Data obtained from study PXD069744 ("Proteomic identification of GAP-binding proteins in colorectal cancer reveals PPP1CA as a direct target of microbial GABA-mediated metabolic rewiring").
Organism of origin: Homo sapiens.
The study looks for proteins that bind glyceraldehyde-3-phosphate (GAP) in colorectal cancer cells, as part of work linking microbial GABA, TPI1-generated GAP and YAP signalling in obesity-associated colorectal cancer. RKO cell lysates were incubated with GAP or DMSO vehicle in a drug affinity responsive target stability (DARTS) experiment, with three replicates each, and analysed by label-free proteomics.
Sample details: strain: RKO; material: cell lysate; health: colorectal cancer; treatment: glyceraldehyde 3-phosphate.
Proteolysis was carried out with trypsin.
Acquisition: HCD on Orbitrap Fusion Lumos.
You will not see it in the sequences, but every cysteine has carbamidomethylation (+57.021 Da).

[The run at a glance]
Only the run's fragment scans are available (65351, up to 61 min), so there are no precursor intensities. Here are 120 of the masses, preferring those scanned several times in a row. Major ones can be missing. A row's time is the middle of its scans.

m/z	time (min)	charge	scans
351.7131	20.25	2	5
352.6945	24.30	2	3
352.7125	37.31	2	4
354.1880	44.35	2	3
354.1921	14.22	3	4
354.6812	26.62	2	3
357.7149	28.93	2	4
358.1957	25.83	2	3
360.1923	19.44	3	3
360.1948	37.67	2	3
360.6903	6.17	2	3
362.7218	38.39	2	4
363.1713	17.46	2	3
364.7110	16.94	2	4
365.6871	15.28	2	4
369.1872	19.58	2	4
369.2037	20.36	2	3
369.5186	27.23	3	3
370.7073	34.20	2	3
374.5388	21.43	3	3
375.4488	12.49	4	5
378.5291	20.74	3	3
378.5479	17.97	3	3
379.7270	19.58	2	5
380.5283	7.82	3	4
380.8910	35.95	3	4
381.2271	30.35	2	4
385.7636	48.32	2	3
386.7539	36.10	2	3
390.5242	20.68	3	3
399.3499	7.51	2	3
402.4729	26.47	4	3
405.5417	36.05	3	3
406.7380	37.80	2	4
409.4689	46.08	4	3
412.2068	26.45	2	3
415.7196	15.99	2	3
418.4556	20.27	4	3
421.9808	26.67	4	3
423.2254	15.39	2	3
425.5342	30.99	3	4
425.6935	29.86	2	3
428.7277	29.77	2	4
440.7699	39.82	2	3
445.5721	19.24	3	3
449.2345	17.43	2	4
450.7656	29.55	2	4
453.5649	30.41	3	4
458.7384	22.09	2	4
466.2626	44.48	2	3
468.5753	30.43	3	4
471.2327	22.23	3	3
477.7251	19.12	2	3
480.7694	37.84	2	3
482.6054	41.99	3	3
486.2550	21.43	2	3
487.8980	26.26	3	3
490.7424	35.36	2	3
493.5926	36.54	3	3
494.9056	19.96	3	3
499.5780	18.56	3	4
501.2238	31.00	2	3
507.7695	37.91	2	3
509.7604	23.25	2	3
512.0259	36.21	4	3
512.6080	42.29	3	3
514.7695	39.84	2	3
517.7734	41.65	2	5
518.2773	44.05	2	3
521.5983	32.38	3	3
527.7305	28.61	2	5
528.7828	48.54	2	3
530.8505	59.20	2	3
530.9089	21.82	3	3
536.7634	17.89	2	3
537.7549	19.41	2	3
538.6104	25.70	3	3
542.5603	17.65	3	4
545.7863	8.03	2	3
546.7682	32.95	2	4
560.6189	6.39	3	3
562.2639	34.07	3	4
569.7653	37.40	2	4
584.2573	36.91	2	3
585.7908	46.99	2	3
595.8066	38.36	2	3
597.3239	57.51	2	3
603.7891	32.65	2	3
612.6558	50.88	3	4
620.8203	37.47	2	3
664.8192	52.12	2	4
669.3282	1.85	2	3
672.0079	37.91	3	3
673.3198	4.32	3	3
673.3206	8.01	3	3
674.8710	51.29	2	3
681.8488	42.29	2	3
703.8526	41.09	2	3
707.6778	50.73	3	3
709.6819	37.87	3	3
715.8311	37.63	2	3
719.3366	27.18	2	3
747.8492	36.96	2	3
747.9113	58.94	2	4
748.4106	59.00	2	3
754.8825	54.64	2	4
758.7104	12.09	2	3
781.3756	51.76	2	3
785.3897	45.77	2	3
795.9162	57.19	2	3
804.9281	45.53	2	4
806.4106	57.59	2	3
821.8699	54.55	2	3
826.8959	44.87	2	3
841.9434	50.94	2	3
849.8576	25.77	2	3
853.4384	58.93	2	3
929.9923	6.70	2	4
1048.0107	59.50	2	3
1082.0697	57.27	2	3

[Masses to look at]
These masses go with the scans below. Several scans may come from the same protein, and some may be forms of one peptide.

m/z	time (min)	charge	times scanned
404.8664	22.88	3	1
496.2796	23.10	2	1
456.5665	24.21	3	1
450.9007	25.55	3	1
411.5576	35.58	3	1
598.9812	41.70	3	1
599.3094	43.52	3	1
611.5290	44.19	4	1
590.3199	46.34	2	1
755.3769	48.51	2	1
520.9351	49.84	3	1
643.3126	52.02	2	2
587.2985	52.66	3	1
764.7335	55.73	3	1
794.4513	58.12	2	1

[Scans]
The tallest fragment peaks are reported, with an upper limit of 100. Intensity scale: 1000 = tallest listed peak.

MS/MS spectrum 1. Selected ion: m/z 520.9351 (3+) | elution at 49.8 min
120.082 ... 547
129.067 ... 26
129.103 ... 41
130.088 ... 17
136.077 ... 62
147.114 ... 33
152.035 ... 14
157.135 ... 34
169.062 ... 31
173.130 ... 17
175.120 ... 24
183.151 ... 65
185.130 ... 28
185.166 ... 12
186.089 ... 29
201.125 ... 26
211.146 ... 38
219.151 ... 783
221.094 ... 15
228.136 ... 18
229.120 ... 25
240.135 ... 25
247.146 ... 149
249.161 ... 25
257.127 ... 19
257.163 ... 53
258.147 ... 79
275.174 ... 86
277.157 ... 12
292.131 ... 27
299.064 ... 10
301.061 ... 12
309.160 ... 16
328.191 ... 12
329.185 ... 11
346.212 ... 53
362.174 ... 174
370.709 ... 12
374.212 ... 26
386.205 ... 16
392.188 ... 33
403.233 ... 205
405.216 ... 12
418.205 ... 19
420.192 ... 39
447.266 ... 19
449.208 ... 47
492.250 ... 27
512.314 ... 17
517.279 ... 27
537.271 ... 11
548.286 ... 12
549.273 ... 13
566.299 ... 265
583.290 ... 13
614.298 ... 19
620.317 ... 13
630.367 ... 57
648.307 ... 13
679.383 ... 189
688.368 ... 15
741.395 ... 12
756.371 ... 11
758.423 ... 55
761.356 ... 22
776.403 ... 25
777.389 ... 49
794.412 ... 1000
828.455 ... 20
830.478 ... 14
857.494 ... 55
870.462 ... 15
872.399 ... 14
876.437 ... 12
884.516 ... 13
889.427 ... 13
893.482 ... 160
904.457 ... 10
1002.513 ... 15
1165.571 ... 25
Proposed peptide: GQPIYIQFSNHKE, 85%
From: Polypyrimidine tract-binding protein 1 (PTBP1, P26599)
Annotation: 120.082 is immonium F, 258.147 is y2-H2O, 136.077 is immonium Y, 169.062 is b2-NH3, 186.089 is b2, 1165.571 is y9, 761.356 is y6, 614.298 is y5, 688.368 is y11++, 1002.513 is y8, 872.399 is y7-NH3, 583.290 is y9++, 889.427 is y7

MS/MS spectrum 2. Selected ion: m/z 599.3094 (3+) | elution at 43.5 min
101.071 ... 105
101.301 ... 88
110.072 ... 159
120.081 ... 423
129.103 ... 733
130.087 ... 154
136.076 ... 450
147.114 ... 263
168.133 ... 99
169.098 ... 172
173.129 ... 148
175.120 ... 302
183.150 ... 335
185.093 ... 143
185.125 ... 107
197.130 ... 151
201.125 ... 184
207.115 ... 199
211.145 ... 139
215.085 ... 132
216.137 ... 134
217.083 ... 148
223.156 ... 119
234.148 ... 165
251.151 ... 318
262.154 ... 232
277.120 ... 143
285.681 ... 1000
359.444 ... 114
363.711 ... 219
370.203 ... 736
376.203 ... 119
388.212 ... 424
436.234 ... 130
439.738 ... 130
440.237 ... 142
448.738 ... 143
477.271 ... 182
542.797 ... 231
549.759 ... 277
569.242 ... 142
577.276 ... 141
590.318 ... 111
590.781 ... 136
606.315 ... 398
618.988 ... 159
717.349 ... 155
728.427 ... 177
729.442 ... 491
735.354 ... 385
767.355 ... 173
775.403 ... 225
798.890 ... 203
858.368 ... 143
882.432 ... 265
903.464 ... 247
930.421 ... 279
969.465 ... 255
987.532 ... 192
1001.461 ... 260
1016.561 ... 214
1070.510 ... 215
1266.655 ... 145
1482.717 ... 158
Proposed peptide: HLHPIQTSFQ[+0.9840]EATASK, 99%
From: Nuclear pore membrane glycoprotein 210 (NUP210, Q8TEM1)
Annotation: 370.203 is b3-H2O, 129.103 is y1-H2O, 388.212 is b3, 120.081 is immonium F, 606.315 is y6, 735.354 is y7, 251.151 is b2, 882.432 is y8, 147.114 is y1, 969.465 is y9, 363.711 is b6++, 1070.510 is y10, 477.271 is y5, 234.148 is y2, 110.072 is immonium H, 717.349 is y7-H2O, 130.087 is y1-NH3, 448.738 is b8-H2O++, 590.781 is y11-H2O++, 216.137 is y2-H2O, 223.156 is a2, 101.071 is immonium Q

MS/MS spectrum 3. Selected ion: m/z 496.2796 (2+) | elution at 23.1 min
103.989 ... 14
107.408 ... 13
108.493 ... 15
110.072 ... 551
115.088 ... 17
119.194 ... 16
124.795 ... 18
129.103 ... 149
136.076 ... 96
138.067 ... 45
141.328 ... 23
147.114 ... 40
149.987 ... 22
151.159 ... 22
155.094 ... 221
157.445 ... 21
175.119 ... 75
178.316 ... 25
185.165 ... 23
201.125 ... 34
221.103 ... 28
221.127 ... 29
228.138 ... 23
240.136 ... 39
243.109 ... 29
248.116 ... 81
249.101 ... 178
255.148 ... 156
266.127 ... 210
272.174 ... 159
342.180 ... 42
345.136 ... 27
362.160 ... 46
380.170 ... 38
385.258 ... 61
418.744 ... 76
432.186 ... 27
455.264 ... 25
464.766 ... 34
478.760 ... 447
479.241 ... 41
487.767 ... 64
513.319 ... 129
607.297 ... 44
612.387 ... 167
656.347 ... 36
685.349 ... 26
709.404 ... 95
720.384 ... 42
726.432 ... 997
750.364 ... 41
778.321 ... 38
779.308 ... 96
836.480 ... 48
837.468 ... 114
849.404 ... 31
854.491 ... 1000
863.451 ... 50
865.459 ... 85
Proposed peptide: HQNVQLPR, 99%
From: Polypyrimidine tract-binding protein 1 (PTBP1, P26599)
Annotation: 854.491 is y7, 726.432 is y6, 110.072 is immonium H, 266.127 is b2, 249.101 is b2-NH3, 612.387 is y5, 272.174 is y2, 255.148 is y2-NH3, 513.319 is y4, 837.468 is y7-NH3, 709.404 is y6-NH3, 248.116 is b2-H2O, 175.119 is y1, 487.767 is precursor-NH3++, 385.258 is y3, 362.160 is b3-H2O, 607.297 is b5, 342.180 is int. QNV, 720.384 is b6, 479.241 is b4, 380.170 is b3, 243.109 is int. QN, 455.264 is int. NVQL, 228.138 is int. VQ

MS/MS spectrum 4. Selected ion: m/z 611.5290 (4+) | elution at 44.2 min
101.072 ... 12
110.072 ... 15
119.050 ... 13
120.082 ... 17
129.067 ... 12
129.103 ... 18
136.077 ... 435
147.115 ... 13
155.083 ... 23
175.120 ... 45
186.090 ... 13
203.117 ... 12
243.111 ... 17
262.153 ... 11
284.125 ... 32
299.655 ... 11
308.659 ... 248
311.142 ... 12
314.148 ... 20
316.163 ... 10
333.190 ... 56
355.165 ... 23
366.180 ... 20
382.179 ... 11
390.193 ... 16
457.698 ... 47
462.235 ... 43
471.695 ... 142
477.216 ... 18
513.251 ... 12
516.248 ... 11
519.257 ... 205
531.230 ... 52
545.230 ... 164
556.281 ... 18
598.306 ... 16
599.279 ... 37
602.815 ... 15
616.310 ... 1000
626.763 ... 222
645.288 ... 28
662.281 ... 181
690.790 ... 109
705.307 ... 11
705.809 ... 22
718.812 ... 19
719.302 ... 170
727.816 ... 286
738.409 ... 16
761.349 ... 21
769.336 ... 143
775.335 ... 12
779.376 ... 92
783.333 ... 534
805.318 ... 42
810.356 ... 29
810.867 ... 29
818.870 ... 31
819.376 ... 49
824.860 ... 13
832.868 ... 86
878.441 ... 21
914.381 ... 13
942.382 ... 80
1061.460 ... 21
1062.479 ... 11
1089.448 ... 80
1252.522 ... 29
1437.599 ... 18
Proposed peptide: TREEECHFYAGGQVYPGEASR, 99%
From: Peroxiredoxin-4 (PRDX4, Q13162)
Annotation: 616.310 is y6, 783.333 is b13++, 136.077 is immonium Y, 308.659 is y6++, 626.763 is b9++, 519.257 is y5, 662.281 is b10++, 719.302 is b12++, 545.230 is b8++, 471.695 is b7++, 690.790 is b11++, 779.376 is y7, 832.868 is b14++, 942.382 is b7, 1089.448 is b8, 333.190 is y3, 175.120 is y1, 462.235 is y4, 805.318 is b6, 599.279 is y6-NH3, 284.125 is int. PGE, 1252.522 is b9, 645.288 is b5, 155.083 is int. PG, 355.165 is int. PGEA, 878.441 is y8, 1061.460 is a8, 314.148 is int. AGGQ, 1437.599 is b12, 120.082 is immonium F, 243.111 is int. GGQ, 390.193 is y7++, 598.306 is y6-H2O, 110.072 is immonium H, 186.090 is int. GQ, 914.381 is a7, 311.142 is int. FY, 129.067 is int. AG, 101.072 is immonium Q, 516.248 is b4, 382.179 is int. FYA, 299.655 is y6-H2O++, 262.153 is y2, 316.163 is y3-NH3

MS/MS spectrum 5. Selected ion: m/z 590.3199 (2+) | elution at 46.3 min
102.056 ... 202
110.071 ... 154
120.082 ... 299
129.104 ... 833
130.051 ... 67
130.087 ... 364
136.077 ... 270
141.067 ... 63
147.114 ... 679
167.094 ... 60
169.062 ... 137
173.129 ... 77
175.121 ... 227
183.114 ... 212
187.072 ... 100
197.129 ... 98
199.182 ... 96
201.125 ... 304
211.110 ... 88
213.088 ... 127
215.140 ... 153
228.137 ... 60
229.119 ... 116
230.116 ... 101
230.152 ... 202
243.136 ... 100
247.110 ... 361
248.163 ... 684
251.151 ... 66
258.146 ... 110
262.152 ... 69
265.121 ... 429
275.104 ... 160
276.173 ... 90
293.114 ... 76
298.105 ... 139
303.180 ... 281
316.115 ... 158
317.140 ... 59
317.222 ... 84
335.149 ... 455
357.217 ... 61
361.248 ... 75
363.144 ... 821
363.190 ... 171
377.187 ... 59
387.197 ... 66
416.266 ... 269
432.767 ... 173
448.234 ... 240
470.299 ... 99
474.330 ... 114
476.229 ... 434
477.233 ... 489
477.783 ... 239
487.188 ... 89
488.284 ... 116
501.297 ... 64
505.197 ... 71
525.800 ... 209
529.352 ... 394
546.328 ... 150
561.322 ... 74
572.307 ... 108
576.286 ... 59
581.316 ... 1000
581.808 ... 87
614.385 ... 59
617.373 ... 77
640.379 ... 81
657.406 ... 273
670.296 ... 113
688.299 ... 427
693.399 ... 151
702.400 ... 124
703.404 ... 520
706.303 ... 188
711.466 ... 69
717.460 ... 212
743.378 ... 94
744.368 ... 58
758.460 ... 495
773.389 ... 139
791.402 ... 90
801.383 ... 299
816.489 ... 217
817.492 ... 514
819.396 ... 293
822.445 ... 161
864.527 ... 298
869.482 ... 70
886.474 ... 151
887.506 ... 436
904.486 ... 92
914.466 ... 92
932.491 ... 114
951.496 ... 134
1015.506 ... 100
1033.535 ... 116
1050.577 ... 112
Proposed peptide: EGQ[+0.9840]FKDIITK, 99%
From: Clathrin heavy chain 1 (CLTC, Q00610) (or a close relative)
Annotation: 581.316 is precursor-H2O++, 129.104 is y1-H2O, 248.163 is y2, 147.114 is y1, 688.299 is b6-H2O, 130.087 is y1-NH3, 120.082 is immonium F, 801.383 is b7-H2O, 864.527 is y7, 819.396 is b7, 717.460 is y6, 525.800 is y9++, 102.056 is a1, 230.152 is y2-H2O, 706.303 is b6, 432.767 is y7++, 316.115 is b3, 298.105 is b3-H2O, 169.062 is b2-H2O, 1033.535 is b9, 488.284 is y8-H2O++, 932.491 is b8, 474.330 is y4, 1050.577 is y9, 1015.506 is b9-H2O, 187.072 is b2, 470.299 is int. KDII, 904.486 is a8, 914.466 is b8-H2O, 791.402 is a7, 581.808 is precursor-NH3++, 361.248 is y3, 357.217 is int. KDI

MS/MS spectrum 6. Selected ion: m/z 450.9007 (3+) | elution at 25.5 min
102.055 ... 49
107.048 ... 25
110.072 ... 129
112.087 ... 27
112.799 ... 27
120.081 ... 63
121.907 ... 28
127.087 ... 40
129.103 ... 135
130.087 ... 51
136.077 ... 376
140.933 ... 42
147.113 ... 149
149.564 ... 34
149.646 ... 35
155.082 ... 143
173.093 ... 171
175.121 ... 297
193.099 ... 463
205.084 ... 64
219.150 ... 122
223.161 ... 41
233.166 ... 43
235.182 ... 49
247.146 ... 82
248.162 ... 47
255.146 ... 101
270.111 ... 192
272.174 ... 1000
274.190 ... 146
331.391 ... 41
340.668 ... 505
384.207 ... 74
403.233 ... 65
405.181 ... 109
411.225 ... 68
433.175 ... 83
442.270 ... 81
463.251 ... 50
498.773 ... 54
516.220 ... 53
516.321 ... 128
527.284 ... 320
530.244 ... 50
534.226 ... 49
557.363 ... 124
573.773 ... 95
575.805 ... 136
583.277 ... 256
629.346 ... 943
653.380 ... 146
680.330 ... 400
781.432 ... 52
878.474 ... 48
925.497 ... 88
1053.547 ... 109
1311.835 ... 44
Proposed peptide: AEPGAGSQHLEVR, 99%
From: DNA replication licensing factor MCM6 (MCM6, Q14566)
Annotation: 527.284 is y10++, 175.121 is y1, 173.093 is a2, 274.190 is y2, 653.380 is y5, 575.805 is y11++, 110.072 is immonium H, 516.321 is y4, 1053.547 is y10, 925.497 is y8, 384.207 is y11+++, 403.233 is y3, 498.773 is y9++, 781.432 is y6, 463.251 is y8++, 530.244 is b11-H2O++, 102.055 is immonium E, 112.087 is immonium R-NH3

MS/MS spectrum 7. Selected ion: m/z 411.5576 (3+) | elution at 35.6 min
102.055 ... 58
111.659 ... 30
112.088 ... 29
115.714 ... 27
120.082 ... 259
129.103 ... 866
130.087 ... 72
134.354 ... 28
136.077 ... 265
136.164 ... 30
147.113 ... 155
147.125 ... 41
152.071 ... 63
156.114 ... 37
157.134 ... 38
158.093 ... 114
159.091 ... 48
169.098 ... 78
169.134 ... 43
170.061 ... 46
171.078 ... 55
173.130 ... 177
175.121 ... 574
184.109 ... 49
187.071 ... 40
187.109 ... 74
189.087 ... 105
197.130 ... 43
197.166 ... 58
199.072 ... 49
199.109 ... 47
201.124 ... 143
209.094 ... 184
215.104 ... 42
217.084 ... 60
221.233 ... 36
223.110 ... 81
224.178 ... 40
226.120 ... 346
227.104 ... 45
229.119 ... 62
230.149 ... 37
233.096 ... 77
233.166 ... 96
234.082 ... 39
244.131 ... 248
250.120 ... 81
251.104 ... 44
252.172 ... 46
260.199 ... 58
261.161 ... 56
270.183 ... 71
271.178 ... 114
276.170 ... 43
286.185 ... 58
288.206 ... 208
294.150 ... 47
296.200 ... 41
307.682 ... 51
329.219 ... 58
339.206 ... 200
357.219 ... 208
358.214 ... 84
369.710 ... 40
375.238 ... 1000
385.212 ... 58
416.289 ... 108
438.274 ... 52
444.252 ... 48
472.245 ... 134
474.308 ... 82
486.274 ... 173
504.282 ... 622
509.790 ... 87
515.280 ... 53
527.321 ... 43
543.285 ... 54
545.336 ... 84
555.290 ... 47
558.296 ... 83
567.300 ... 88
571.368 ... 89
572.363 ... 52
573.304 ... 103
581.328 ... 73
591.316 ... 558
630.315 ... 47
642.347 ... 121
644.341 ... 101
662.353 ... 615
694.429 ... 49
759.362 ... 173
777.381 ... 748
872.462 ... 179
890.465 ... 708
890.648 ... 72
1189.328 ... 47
Proposed peptide: VDKLDASESLR, 99%
From: Clathrin heavy chain 1 (CLTC, Q00610)
Annotation: 375.238 is y3, 777.381 is y7, 890.465 is y8, 504.282 is y4, 662.353 is y6, 175.121 is y1, 591.316 is y5, 244.131 is y4-NH3++, 288.206 is y2, 357.219 is int. DKL, 872.462 is y8-H2O, 173.130 is int. SL-CO, 486.274 is y4-H2O, 759.362 is y7-H2O, 201.124 is int. SL, 472.245 is int. DKLD, 642.347 is b6, 158.093 is y1-NH3, 271.178 is y2-NH3, 189.087 is int. SE-CO, 573.304 is y5-H2O, 644.341 is y6-H2O, 567.300 is y10++, 509.790 is y9++, 358.214 is y3-NH3, 558.296 is y10-H2O++, 187.109 is a2, 229.119 is int. LD, 217.084 is int. SE, 102.055 is immonium E, 438.274 is b4-H2O, 199.072 is int. SE-H2O, 215.104 is b2, 187.071 is int. DA, 112.088 is immonium R-NH3

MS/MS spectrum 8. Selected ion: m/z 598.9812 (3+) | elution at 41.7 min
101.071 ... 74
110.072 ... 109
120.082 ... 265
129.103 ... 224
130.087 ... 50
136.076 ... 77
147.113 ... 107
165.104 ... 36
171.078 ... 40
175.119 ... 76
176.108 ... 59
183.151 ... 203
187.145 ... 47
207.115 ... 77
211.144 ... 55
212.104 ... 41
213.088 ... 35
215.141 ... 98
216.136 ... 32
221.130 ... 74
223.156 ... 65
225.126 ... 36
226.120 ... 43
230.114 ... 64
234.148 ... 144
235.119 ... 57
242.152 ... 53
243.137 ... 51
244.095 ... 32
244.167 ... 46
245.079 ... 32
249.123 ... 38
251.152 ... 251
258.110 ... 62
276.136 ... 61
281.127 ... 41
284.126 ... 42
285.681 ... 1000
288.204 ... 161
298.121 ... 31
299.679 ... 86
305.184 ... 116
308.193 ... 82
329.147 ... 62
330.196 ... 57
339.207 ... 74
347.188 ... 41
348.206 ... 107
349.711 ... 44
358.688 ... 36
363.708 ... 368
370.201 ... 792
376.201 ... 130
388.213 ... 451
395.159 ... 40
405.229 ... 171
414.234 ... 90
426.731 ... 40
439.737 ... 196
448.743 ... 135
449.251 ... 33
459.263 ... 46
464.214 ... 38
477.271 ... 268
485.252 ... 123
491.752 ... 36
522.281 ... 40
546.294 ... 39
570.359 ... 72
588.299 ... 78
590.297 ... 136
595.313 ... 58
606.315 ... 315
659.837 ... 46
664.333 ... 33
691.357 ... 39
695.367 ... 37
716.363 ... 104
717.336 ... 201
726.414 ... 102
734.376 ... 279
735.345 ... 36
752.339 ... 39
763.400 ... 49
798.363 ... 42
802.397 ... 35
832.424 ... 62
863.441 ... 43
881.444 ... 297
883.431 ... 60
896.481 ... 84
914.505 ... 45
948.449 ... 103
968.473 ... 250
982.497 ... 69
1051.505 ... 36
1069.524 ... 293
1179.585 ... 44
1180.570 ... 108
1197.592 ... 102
Relative to scan 2, this peptide measures about 0.98 Da lighter. The peaks in common include scan 2's b2, b3, b6++, y1, y2, y5 and y6. Shifted by that mass: scan 2's y7 to 734.376, y8 to 881.444, y9 to 968.473, y10 to 1069.524.
Proposed peptide: HLHPIQTSFQEATASK, 99%
From: Nuclear pore membrane glycoprotein 210 (NUP210, Q8TEM1)
Annotation: 370.201 is b3-H2O, 388.213 is b3, 363.708 is b6++, 606.315 is y6, 881.444 is y8, 1069.524 is y10, 734.376 is y7, 477.271 is y5, 120.082 is immonium F, 251.152 is b2, 968.473 is y9, 129.103 is y1-H2O, 183.151 is int. PI-CO, 405.229 is b7-H2O++, 234.148 is y2, 590.297 is y11-H2O++, 448.743 is b8-H2O++, 305.184 is y3, 110.072 is immonium H, 1180.570 is y11-NH3, 348.206 is int. LHP, 147.113 is y1, 716.363 is y7-H2O, 1197.592 is y11, 726.414 is b6, 414.234 is b7++, 299.679 is b5++, 896.481 is b8-H2O, 588.299 is y6-H2O, 339.207 is int. PIQ, 101.071 is immonium Q, 223.156 is a2, 230.114 is int. QT, 258.110 is int. QE, 329.147 is int. QEA, 276.136 is int. FQ, 595.313 is b10++, 235.119 is int. HP, 211.144 is int. PI, 242.152 is int. IQ, 243.137 is b4++, 130.087 is y1-NH3, 659.837 is b11++, 459.263 is y5-H2O, 914.505 is b8, 1179.585 is y11-H2O, 863.441 is y8-H2O, 212.104 is int. QT-H2O, 522.281 is b9-H2O++, 695.367 is y13-H2O++, 358.688 is y7-H2O++, 1051.505 is y10-H2O, 216.136 is y2-H2O

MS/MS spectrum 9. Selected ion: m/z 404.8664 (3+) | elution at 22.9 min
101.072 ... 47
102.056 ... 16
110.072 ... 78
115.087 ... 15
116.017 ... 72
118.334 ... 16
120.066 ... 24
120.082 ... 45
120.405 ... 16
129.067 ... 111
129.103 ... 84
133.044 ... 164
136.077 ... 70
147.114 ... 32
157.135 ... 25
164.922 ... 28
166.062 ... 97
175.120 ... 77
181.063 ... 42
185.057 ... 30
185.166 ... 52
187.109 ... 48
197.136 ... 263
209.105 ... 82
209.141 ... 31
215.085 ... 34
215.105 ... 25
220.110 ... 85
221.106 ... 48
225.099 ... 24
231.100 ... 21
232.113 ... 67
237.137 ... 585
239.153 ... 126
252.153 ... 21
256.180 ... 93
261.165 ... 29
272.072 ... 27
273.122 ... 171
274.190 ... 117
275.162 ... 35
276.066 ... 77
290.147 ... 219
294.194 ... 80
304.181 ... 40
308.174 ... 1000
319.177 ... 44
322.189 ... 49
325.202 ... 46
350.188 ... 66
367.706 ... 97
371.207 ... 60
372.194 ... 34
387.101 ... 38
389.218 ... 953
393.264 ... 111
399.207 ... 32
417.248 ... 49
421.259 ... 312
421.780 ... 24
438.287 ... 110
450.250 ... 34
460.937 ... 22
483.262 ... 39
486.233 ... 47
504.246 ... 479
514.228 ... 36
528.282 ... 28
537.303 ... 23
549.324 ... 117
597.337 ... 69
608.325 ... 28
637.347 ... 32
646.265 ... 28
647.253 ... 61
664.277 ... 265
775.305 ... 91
Proposed peptide: VHAIQCDVRD, 99%
From: 2,4-dienoyl-CoA reductase [(3E)-enoyl-CoA-producing], mitochondrial (DECR1, Q16698)
Annotation: 308.174 is b3, 389.218 is y3, 237.137 is b2, 504.246 is y4, 421.259 is b4, 664.277 is y5, 290.147 is y2, 273.122 is y2-NH3, 133.044 is immonium C(cam), 549.324 is b5, 393.264 is a4, 256.180 is int. VR, 775.305 is y6-NH3, 209.105 is int. HA, 110.072 is immonium H, 276.066 is int. CD, 647.253 is y5-NH3, 371.207 is y3-H2O, 322.189 is int. HAI, 187.109 is int. DV-CO, 486.233 is y4-H2O, 101.072 is immonium Q, 275.162 is b5++, 372.194 is y3-NH3, 450.250 is int. HAIQ, 209.141 is a2, 646.265 is y5-H2O, 215.105 is int. DV

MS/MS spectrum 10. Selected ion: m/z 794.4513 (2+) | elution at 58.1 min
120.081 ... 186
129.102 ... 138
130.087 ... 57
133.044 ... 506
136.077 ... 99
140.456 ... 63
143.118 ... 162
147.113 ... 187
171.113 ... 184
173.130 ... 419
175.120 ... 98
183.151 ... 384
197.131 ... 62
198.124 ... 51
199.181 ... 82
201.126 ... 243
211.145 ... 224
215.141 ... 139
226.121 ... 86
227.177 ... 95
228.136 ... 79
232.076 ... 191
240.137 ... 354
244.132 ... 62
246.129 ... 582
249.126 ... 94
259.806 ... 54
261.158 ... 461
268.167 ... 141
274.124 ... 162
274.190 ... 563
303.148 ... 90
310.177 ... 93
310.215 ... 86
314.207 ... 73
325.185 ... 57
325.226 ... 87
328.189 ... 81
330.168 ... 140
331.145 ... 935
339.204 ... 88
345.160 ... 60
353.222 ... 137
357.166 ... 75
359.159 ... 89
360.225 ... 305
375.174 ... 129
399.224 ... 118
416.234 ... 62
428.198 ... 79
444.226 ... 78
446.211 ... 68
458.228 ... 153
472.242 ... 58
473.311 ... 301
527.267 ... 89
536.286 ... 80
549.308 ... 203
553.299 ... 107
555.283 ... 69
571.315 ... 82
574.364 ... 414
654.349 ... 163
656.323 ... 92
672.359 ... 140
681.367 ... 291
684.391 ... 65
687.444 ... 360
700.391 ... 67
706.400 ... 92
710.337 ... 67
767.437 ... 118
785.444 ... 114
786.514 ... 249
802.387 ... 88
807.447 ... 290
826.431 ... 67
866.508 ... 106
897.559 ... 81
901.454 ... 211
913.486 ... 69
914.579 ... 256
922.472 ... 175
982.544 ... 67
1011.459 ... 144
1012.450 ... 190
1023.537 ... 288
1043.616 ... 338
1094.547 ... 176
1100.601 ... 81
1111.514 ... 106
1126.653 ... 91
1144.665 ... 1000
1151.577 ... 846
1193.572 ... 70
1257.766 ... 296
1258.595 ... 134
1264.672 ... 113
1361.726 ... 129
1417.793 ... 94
Proposed peptide: VACITEQVLTLVNK, 99%
From: Dolichyl-diphosphooligosaccharide--protein glycosyltransferase subunit 1 (RPN1, P04843)
Annotation: 1144.665 is y10, 331.145 is b3, 133.044 is immonium C(cam), 261.158 is y2, 574.364 is y5, 687.444 is y6, 1043.616 is y9, 360.225 is y3, 473.311 is y4, 1257.766 is y11, 914.579 is y8, 786.514 is y7, 901.454 is b8, 147.113 is y1, 171.113 is b2, 143.118 is a2, 458.228 is int. TEQV, 129.102 is y1-H2O, 375.174 is int. CIT, 785.444 is precursor-H2O++, 1417.793 is y12, 656.323 is b6-H2O, 1126.653 is y10-H2O, 303.148 is a3, 527.267 is b5-H2O, 359.159 is int. TEQ, 802.387 is b7, 897.559 is y8-NH3, 444.226 is b4, 314.207 is int. VLT, 446.211 is int. ACIT, 700.391 is y12-H2O++, 416.234 is a4, 244.132 is y2-NH3, 345.160 is int. ACI, 472.242 is int. ITEQ, 130.087 is y1-NH3

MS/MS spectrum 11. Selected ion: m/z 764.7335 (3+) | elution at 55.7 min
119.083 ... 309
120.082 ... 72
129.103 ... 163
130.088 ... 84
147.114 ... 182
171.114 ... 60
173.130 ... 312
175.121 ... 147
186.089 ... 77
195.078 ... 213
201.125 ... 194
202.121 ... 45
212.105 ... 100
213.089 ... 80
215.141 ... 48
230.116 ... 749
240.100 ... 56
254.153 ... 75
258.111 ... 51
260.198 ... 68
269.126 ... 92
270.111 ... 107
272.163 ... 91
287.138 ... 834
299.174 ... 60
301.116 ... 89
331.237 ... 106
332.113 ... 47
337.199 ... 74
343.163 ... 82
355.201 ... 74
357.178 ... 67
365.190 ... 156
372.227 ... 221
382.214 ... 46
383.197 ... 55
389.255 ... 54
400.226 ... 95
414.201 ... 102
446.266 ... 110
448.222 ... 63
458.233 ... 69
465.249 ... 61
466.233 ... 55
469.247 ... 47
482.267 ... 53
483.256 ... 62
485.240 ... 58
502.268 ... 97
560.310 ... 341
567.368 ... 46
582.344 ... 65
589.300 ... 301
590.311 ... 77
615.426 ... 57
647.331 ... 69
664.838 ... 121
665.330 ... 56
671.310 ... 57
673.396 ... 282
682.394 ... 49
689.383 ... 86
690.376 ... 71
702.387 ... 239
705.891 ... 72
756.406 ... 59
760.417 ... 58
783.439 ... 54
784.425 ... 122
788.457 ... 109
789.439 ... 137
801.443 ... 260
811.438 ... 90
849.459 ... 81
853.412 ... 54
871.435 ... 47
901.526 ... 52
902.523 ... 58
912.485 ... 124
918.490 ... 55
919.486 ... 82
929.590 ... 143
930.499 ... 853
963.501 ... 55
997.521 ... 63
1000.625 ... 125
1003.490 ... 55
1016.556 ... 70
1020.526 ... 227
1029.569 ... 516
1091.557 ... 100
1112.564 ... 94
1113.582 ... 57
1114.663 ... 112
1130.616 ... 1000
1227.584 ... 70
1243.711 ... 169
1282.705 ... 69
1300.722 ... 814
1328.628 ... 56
Proposed peptide: VAGHPN[+0.9840]IVINNAAGNFISPTER, 70%; alternatively VAGHPNIVIN[+0.9840]NAAGNFISPTER, 15%; alternatively VAGHPNIVINN[+0.9840]AAGNFISPTER, 5%
Too few site-determining ions to place the modification firmly.
From: 2,4-dienoyl-CoA reductase [(3E)-enoyl-CoA-producing], mitochondrial (DECR1, Q16698)
Annotation (best match): 1130.616 is b11, 287.138 is y2-NH3, 589.300 is y5, 702.387 is y6, 1020.526 is y9, 365.190 is b4, 175.121 is y1, 789.439 is b8, 1091.557 is y10, 502.268 is y4, 849.459 is y7, 337.199 is a4, 120.082 is immonium F, 690.376 is b7, 1016.556 is b10, 171.114 is b2, 485.240 is y4-NH3, 902.523 is b9, 1113.582 is b11-NH3, 1003.490 is y9-NH3, 963.501 is y8

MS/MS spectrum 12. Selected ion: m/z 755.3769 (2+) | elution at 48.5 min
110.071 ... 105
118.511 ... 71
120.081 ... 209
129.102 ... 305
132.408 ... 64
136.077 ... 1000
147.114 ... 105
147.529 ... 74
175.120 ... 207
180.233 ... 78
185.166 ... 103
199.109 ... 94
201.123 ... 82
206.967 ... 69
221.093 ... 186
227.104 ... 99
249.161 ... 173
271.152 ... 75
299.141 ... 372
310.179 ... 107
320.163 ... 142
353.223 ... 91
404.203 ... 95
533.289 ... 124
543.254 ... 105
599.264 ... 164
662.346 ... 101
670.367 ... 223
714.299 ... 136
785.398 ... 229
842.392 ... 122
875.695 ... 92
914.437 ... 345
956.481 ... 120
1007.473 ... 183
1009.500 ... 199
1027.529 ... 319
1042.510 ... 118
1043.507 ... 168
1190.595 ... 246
Proposed peptide: YGVYLEDSGHTLR, 99%
From: Peroxiredoxin-4 (PRDX4, Q13162)
Annotation: 136.077 is immonium Y, 914.437 is y8, 1027.529 is y9, 1190.595 is y10, 785.398 is y7, 670.367 is y6, 175.120 is y1, 1009.500 is y9-H2O, 221.093 is b2, 320.163 is b3, 110.071 is immonium H

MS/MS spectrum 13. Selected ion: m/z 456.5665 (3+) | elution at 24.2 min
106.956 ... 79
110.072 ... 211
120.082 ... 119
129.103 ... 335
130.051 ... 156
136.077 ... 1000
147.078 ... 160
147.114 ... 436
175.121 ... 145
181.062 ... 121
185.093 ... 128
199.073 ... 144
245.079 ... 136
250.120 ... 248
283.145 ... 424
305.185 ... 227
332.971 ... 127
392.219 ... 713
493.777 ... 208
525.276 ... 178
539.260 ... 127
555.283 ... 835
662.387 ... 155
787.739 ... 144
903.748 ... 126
Proposed peptide: not identified

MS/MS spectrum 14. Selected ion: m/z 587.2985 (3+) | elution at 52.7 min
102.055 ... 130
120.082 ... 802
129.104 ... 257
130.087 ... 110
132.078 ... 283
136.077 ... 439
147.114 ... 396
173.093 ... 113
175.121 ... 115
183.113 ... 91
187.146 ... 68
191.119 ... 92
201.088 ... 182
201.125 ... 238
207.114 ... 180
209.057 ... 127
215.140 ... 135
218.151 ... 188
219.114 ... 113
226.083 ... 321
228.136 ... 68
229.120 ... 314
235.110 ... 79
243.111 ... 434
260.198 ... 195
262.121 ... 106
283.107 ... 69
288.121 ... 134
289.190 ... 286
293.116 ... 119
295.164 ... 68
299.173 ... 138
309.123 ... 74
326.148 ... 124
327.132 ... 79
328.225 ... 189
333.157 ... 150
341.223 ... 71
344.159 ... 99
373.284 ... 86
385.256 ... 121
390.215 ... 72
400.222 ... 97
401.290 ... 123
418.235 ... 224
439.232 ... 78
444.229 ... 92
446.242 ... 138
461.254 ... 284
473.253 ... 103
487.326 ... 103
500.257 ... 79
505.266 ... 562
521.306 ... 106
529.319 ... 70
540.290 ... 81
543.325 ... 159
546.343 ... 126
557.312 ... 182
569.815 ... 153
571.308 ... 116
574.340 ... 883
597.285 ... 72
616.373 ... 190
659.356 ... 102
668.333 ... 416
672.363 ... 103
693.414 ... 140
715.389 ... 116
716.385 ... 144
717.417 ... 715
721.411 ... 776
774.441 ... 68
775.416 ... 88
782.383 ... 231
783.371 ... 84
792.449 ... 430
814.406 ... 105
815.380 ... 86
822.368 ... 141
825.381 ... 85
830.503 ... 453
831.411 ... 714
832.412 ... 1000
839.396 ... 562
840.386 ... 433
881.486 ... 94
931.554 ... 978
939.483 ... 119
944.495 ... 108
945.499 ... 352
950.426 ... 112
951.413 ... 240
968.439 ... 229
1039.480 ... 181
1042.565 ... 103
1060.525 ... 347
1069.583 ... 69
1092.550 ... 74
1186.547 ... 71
Proposed peptide: KFNALFAQ[+0.9840]GNYSEAAK, 50%; alternatively KFNALFAQGN[+0.9840]YSEAAK, 45%
Too few site-determining ions to place the modification firmly.
From: Clathrin heavy chain 1 (CLTC, Q00610)
Annotation (best match): 574.340 is b5, 120.082 is immonium F, 721.411 is b6, 505.266 is y5, 839.396 is y8, 136.077 is immonium Y, 792.449 is b7, 668.333 is y6, 147.114 is y1, 289.190 is y3, 461.254 is b4, 129.104 is y1-H2O, 951.413 is y9-NH3, 201.125 is y2-NH3, 782.383 is y7, 968.439 is y9, 418.235 is y4, 218.151 is y2, 557.312 is b5-NH3, 1039.480 is y10, 333.157 is int. FNA, 822.368 is y8-NH3, 693.414 is a6, 299.173 is int. NAL, 446.242 is int. FNAL, 288.121 is int. SEA, 102.055 is immonium E, 546.343 is a5, 950.426 is y9-H2O, 130.087 is y1-NH3, 400.222 is y4-H2O, 444.229 is b4-NH3, 775.416 is b7-NH3, 1092.550 is b10, 390.215 is b3, 1186.547 is y11, 774.441 is b7-H2O

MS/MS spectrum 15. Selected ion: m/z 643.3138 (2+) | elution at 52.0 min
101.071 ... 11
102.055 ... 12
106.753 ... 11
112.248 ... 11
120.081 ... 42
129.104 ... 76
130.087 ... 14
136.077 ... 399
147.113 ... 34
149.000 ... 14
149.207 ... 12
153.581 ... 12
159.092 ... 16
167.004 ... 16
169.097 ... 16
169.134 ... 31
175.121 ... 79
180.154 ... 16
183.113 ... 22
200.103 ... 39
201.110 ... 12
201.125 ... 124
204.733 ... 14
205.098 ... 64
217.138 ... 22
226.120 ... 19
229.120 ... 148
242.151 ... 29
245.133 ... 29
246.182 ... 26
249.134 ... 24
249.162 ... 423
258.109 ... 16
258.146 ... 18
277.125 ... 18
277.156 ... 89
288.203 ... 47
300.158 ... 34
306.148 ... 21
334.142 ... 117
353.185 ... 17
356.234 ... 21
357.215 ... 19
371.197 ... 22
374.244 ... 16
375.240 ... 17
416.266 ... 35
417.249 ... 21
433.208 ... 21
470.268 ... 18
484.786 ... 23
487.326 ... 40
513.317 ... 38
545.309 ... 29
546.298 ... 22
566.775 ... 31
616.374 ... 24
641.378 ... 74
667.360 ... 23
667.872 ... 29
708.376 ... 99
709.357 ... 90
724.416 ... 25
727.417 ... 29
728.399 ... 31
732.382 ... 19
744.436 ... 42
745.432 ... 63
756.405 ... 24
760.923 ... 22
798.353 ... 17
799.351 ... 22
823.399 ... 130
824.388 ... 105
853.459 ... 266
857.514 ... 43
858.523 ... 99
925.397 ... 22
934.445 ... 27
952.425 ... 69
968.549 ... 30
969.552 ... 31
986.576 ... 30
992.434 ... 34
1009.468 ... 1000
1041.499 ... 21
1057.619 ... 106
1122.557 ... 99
Proposed peptide: YLGQ[+0.9840]DYEQLR, 90%; alternatively YLGQDYEQ[+0.9840]LR, 10%
Too few site-determining ions to place the modification firmly.
From: Calpain-1 catalytic subunit (CAPN1, P07384)
Annotation (best match): 1009.468 is y8, 249.162 is a2, 136.077 is immonium Y, 823.399 is y6, 708.376 is y5, 1122.557 is y9, 277.156 is b2, 175.121 is y1, 288.203 is y2, 416.266 is y3, 992.434 is y8-NH3, 300.158 is int. LGQ[+0.9840], 545.309 is y4, 242.151 is int. QL, 934.445 is y7-H2O, 371.197 is int. EQL, 353.185 is int. EQL-H2O, 258.109 is int. EQ, 102.055 is immonium E, 101.071 is immonium Q

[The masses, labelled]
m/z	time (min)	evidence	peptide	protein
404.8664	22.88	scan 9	VHAIQCDVRD	DECR1
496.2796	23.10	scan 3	HQNVQLPR	PTBP1
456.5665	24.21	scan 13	no label	-
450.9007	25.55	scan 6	AEPGAGSQHLEVR	MCM6
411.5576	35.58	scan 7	VDKLDASESLR	CLTC
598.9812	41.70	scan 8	HLHPIQTSFQEATASK	NUP210
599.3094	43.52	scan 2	HLHPIQTSFQ[+0.9840]EATASK	NUP210
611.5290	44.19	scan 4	TREEECHFYAGGQVYPGEASR	PRDX4
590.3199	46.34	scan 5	EGQ[+0.9840]FKDIITK	CLTC (or a close relative)
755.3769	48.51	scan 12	YGVYLEDSGHTLR	PRDX4
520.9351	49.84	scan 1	GQPIYIQFSNHKE	PTBP1
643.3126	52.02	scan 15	YLGQ[+0.9840]DYEQLR (site uncertain)	CAPN1
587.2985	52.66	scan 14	KFNALFAQ[+0.9840]GNYSEAAK (site uncertain)	CLTC
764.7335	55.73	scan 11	VAGHPN[+0.9840]IVINNAAGNFISPTER (site uncertain)	DECR1
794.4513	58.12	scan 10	VACITEQVLTLVNK	RPN1

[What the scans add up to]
- Scans 1 and 3: 2 peptides of Polypyrimidine tract-binding protein 1 (PTBP1, P26599). These scans cover residues 123-135 and 437-444 of its 557 residues.
- Scans 4 and 12: 2 peptides of Peroxiredoxin-4 (PRDX4, Q13162). These scans cover residues 46-66 and 188-200 of its 271 residues.
- Scans 5, 7 and 14: 3 peptides of Clathrin heavy chain 1 (CLTC, Q00610). These scans cover residues 367-382, 1388-1397 and 1610-1620 of its 1675 residues. 1 of the peptides could also come from a close relative.
- Scans 9 and 11: 2 peptides of 2,4-dienoyl-CoA reductase [(3E)-enoyl-CoA-producing], mitochondrial (DECR1, Q16698). These scans cover residues 111-120 and 134-155 of its 335 residues.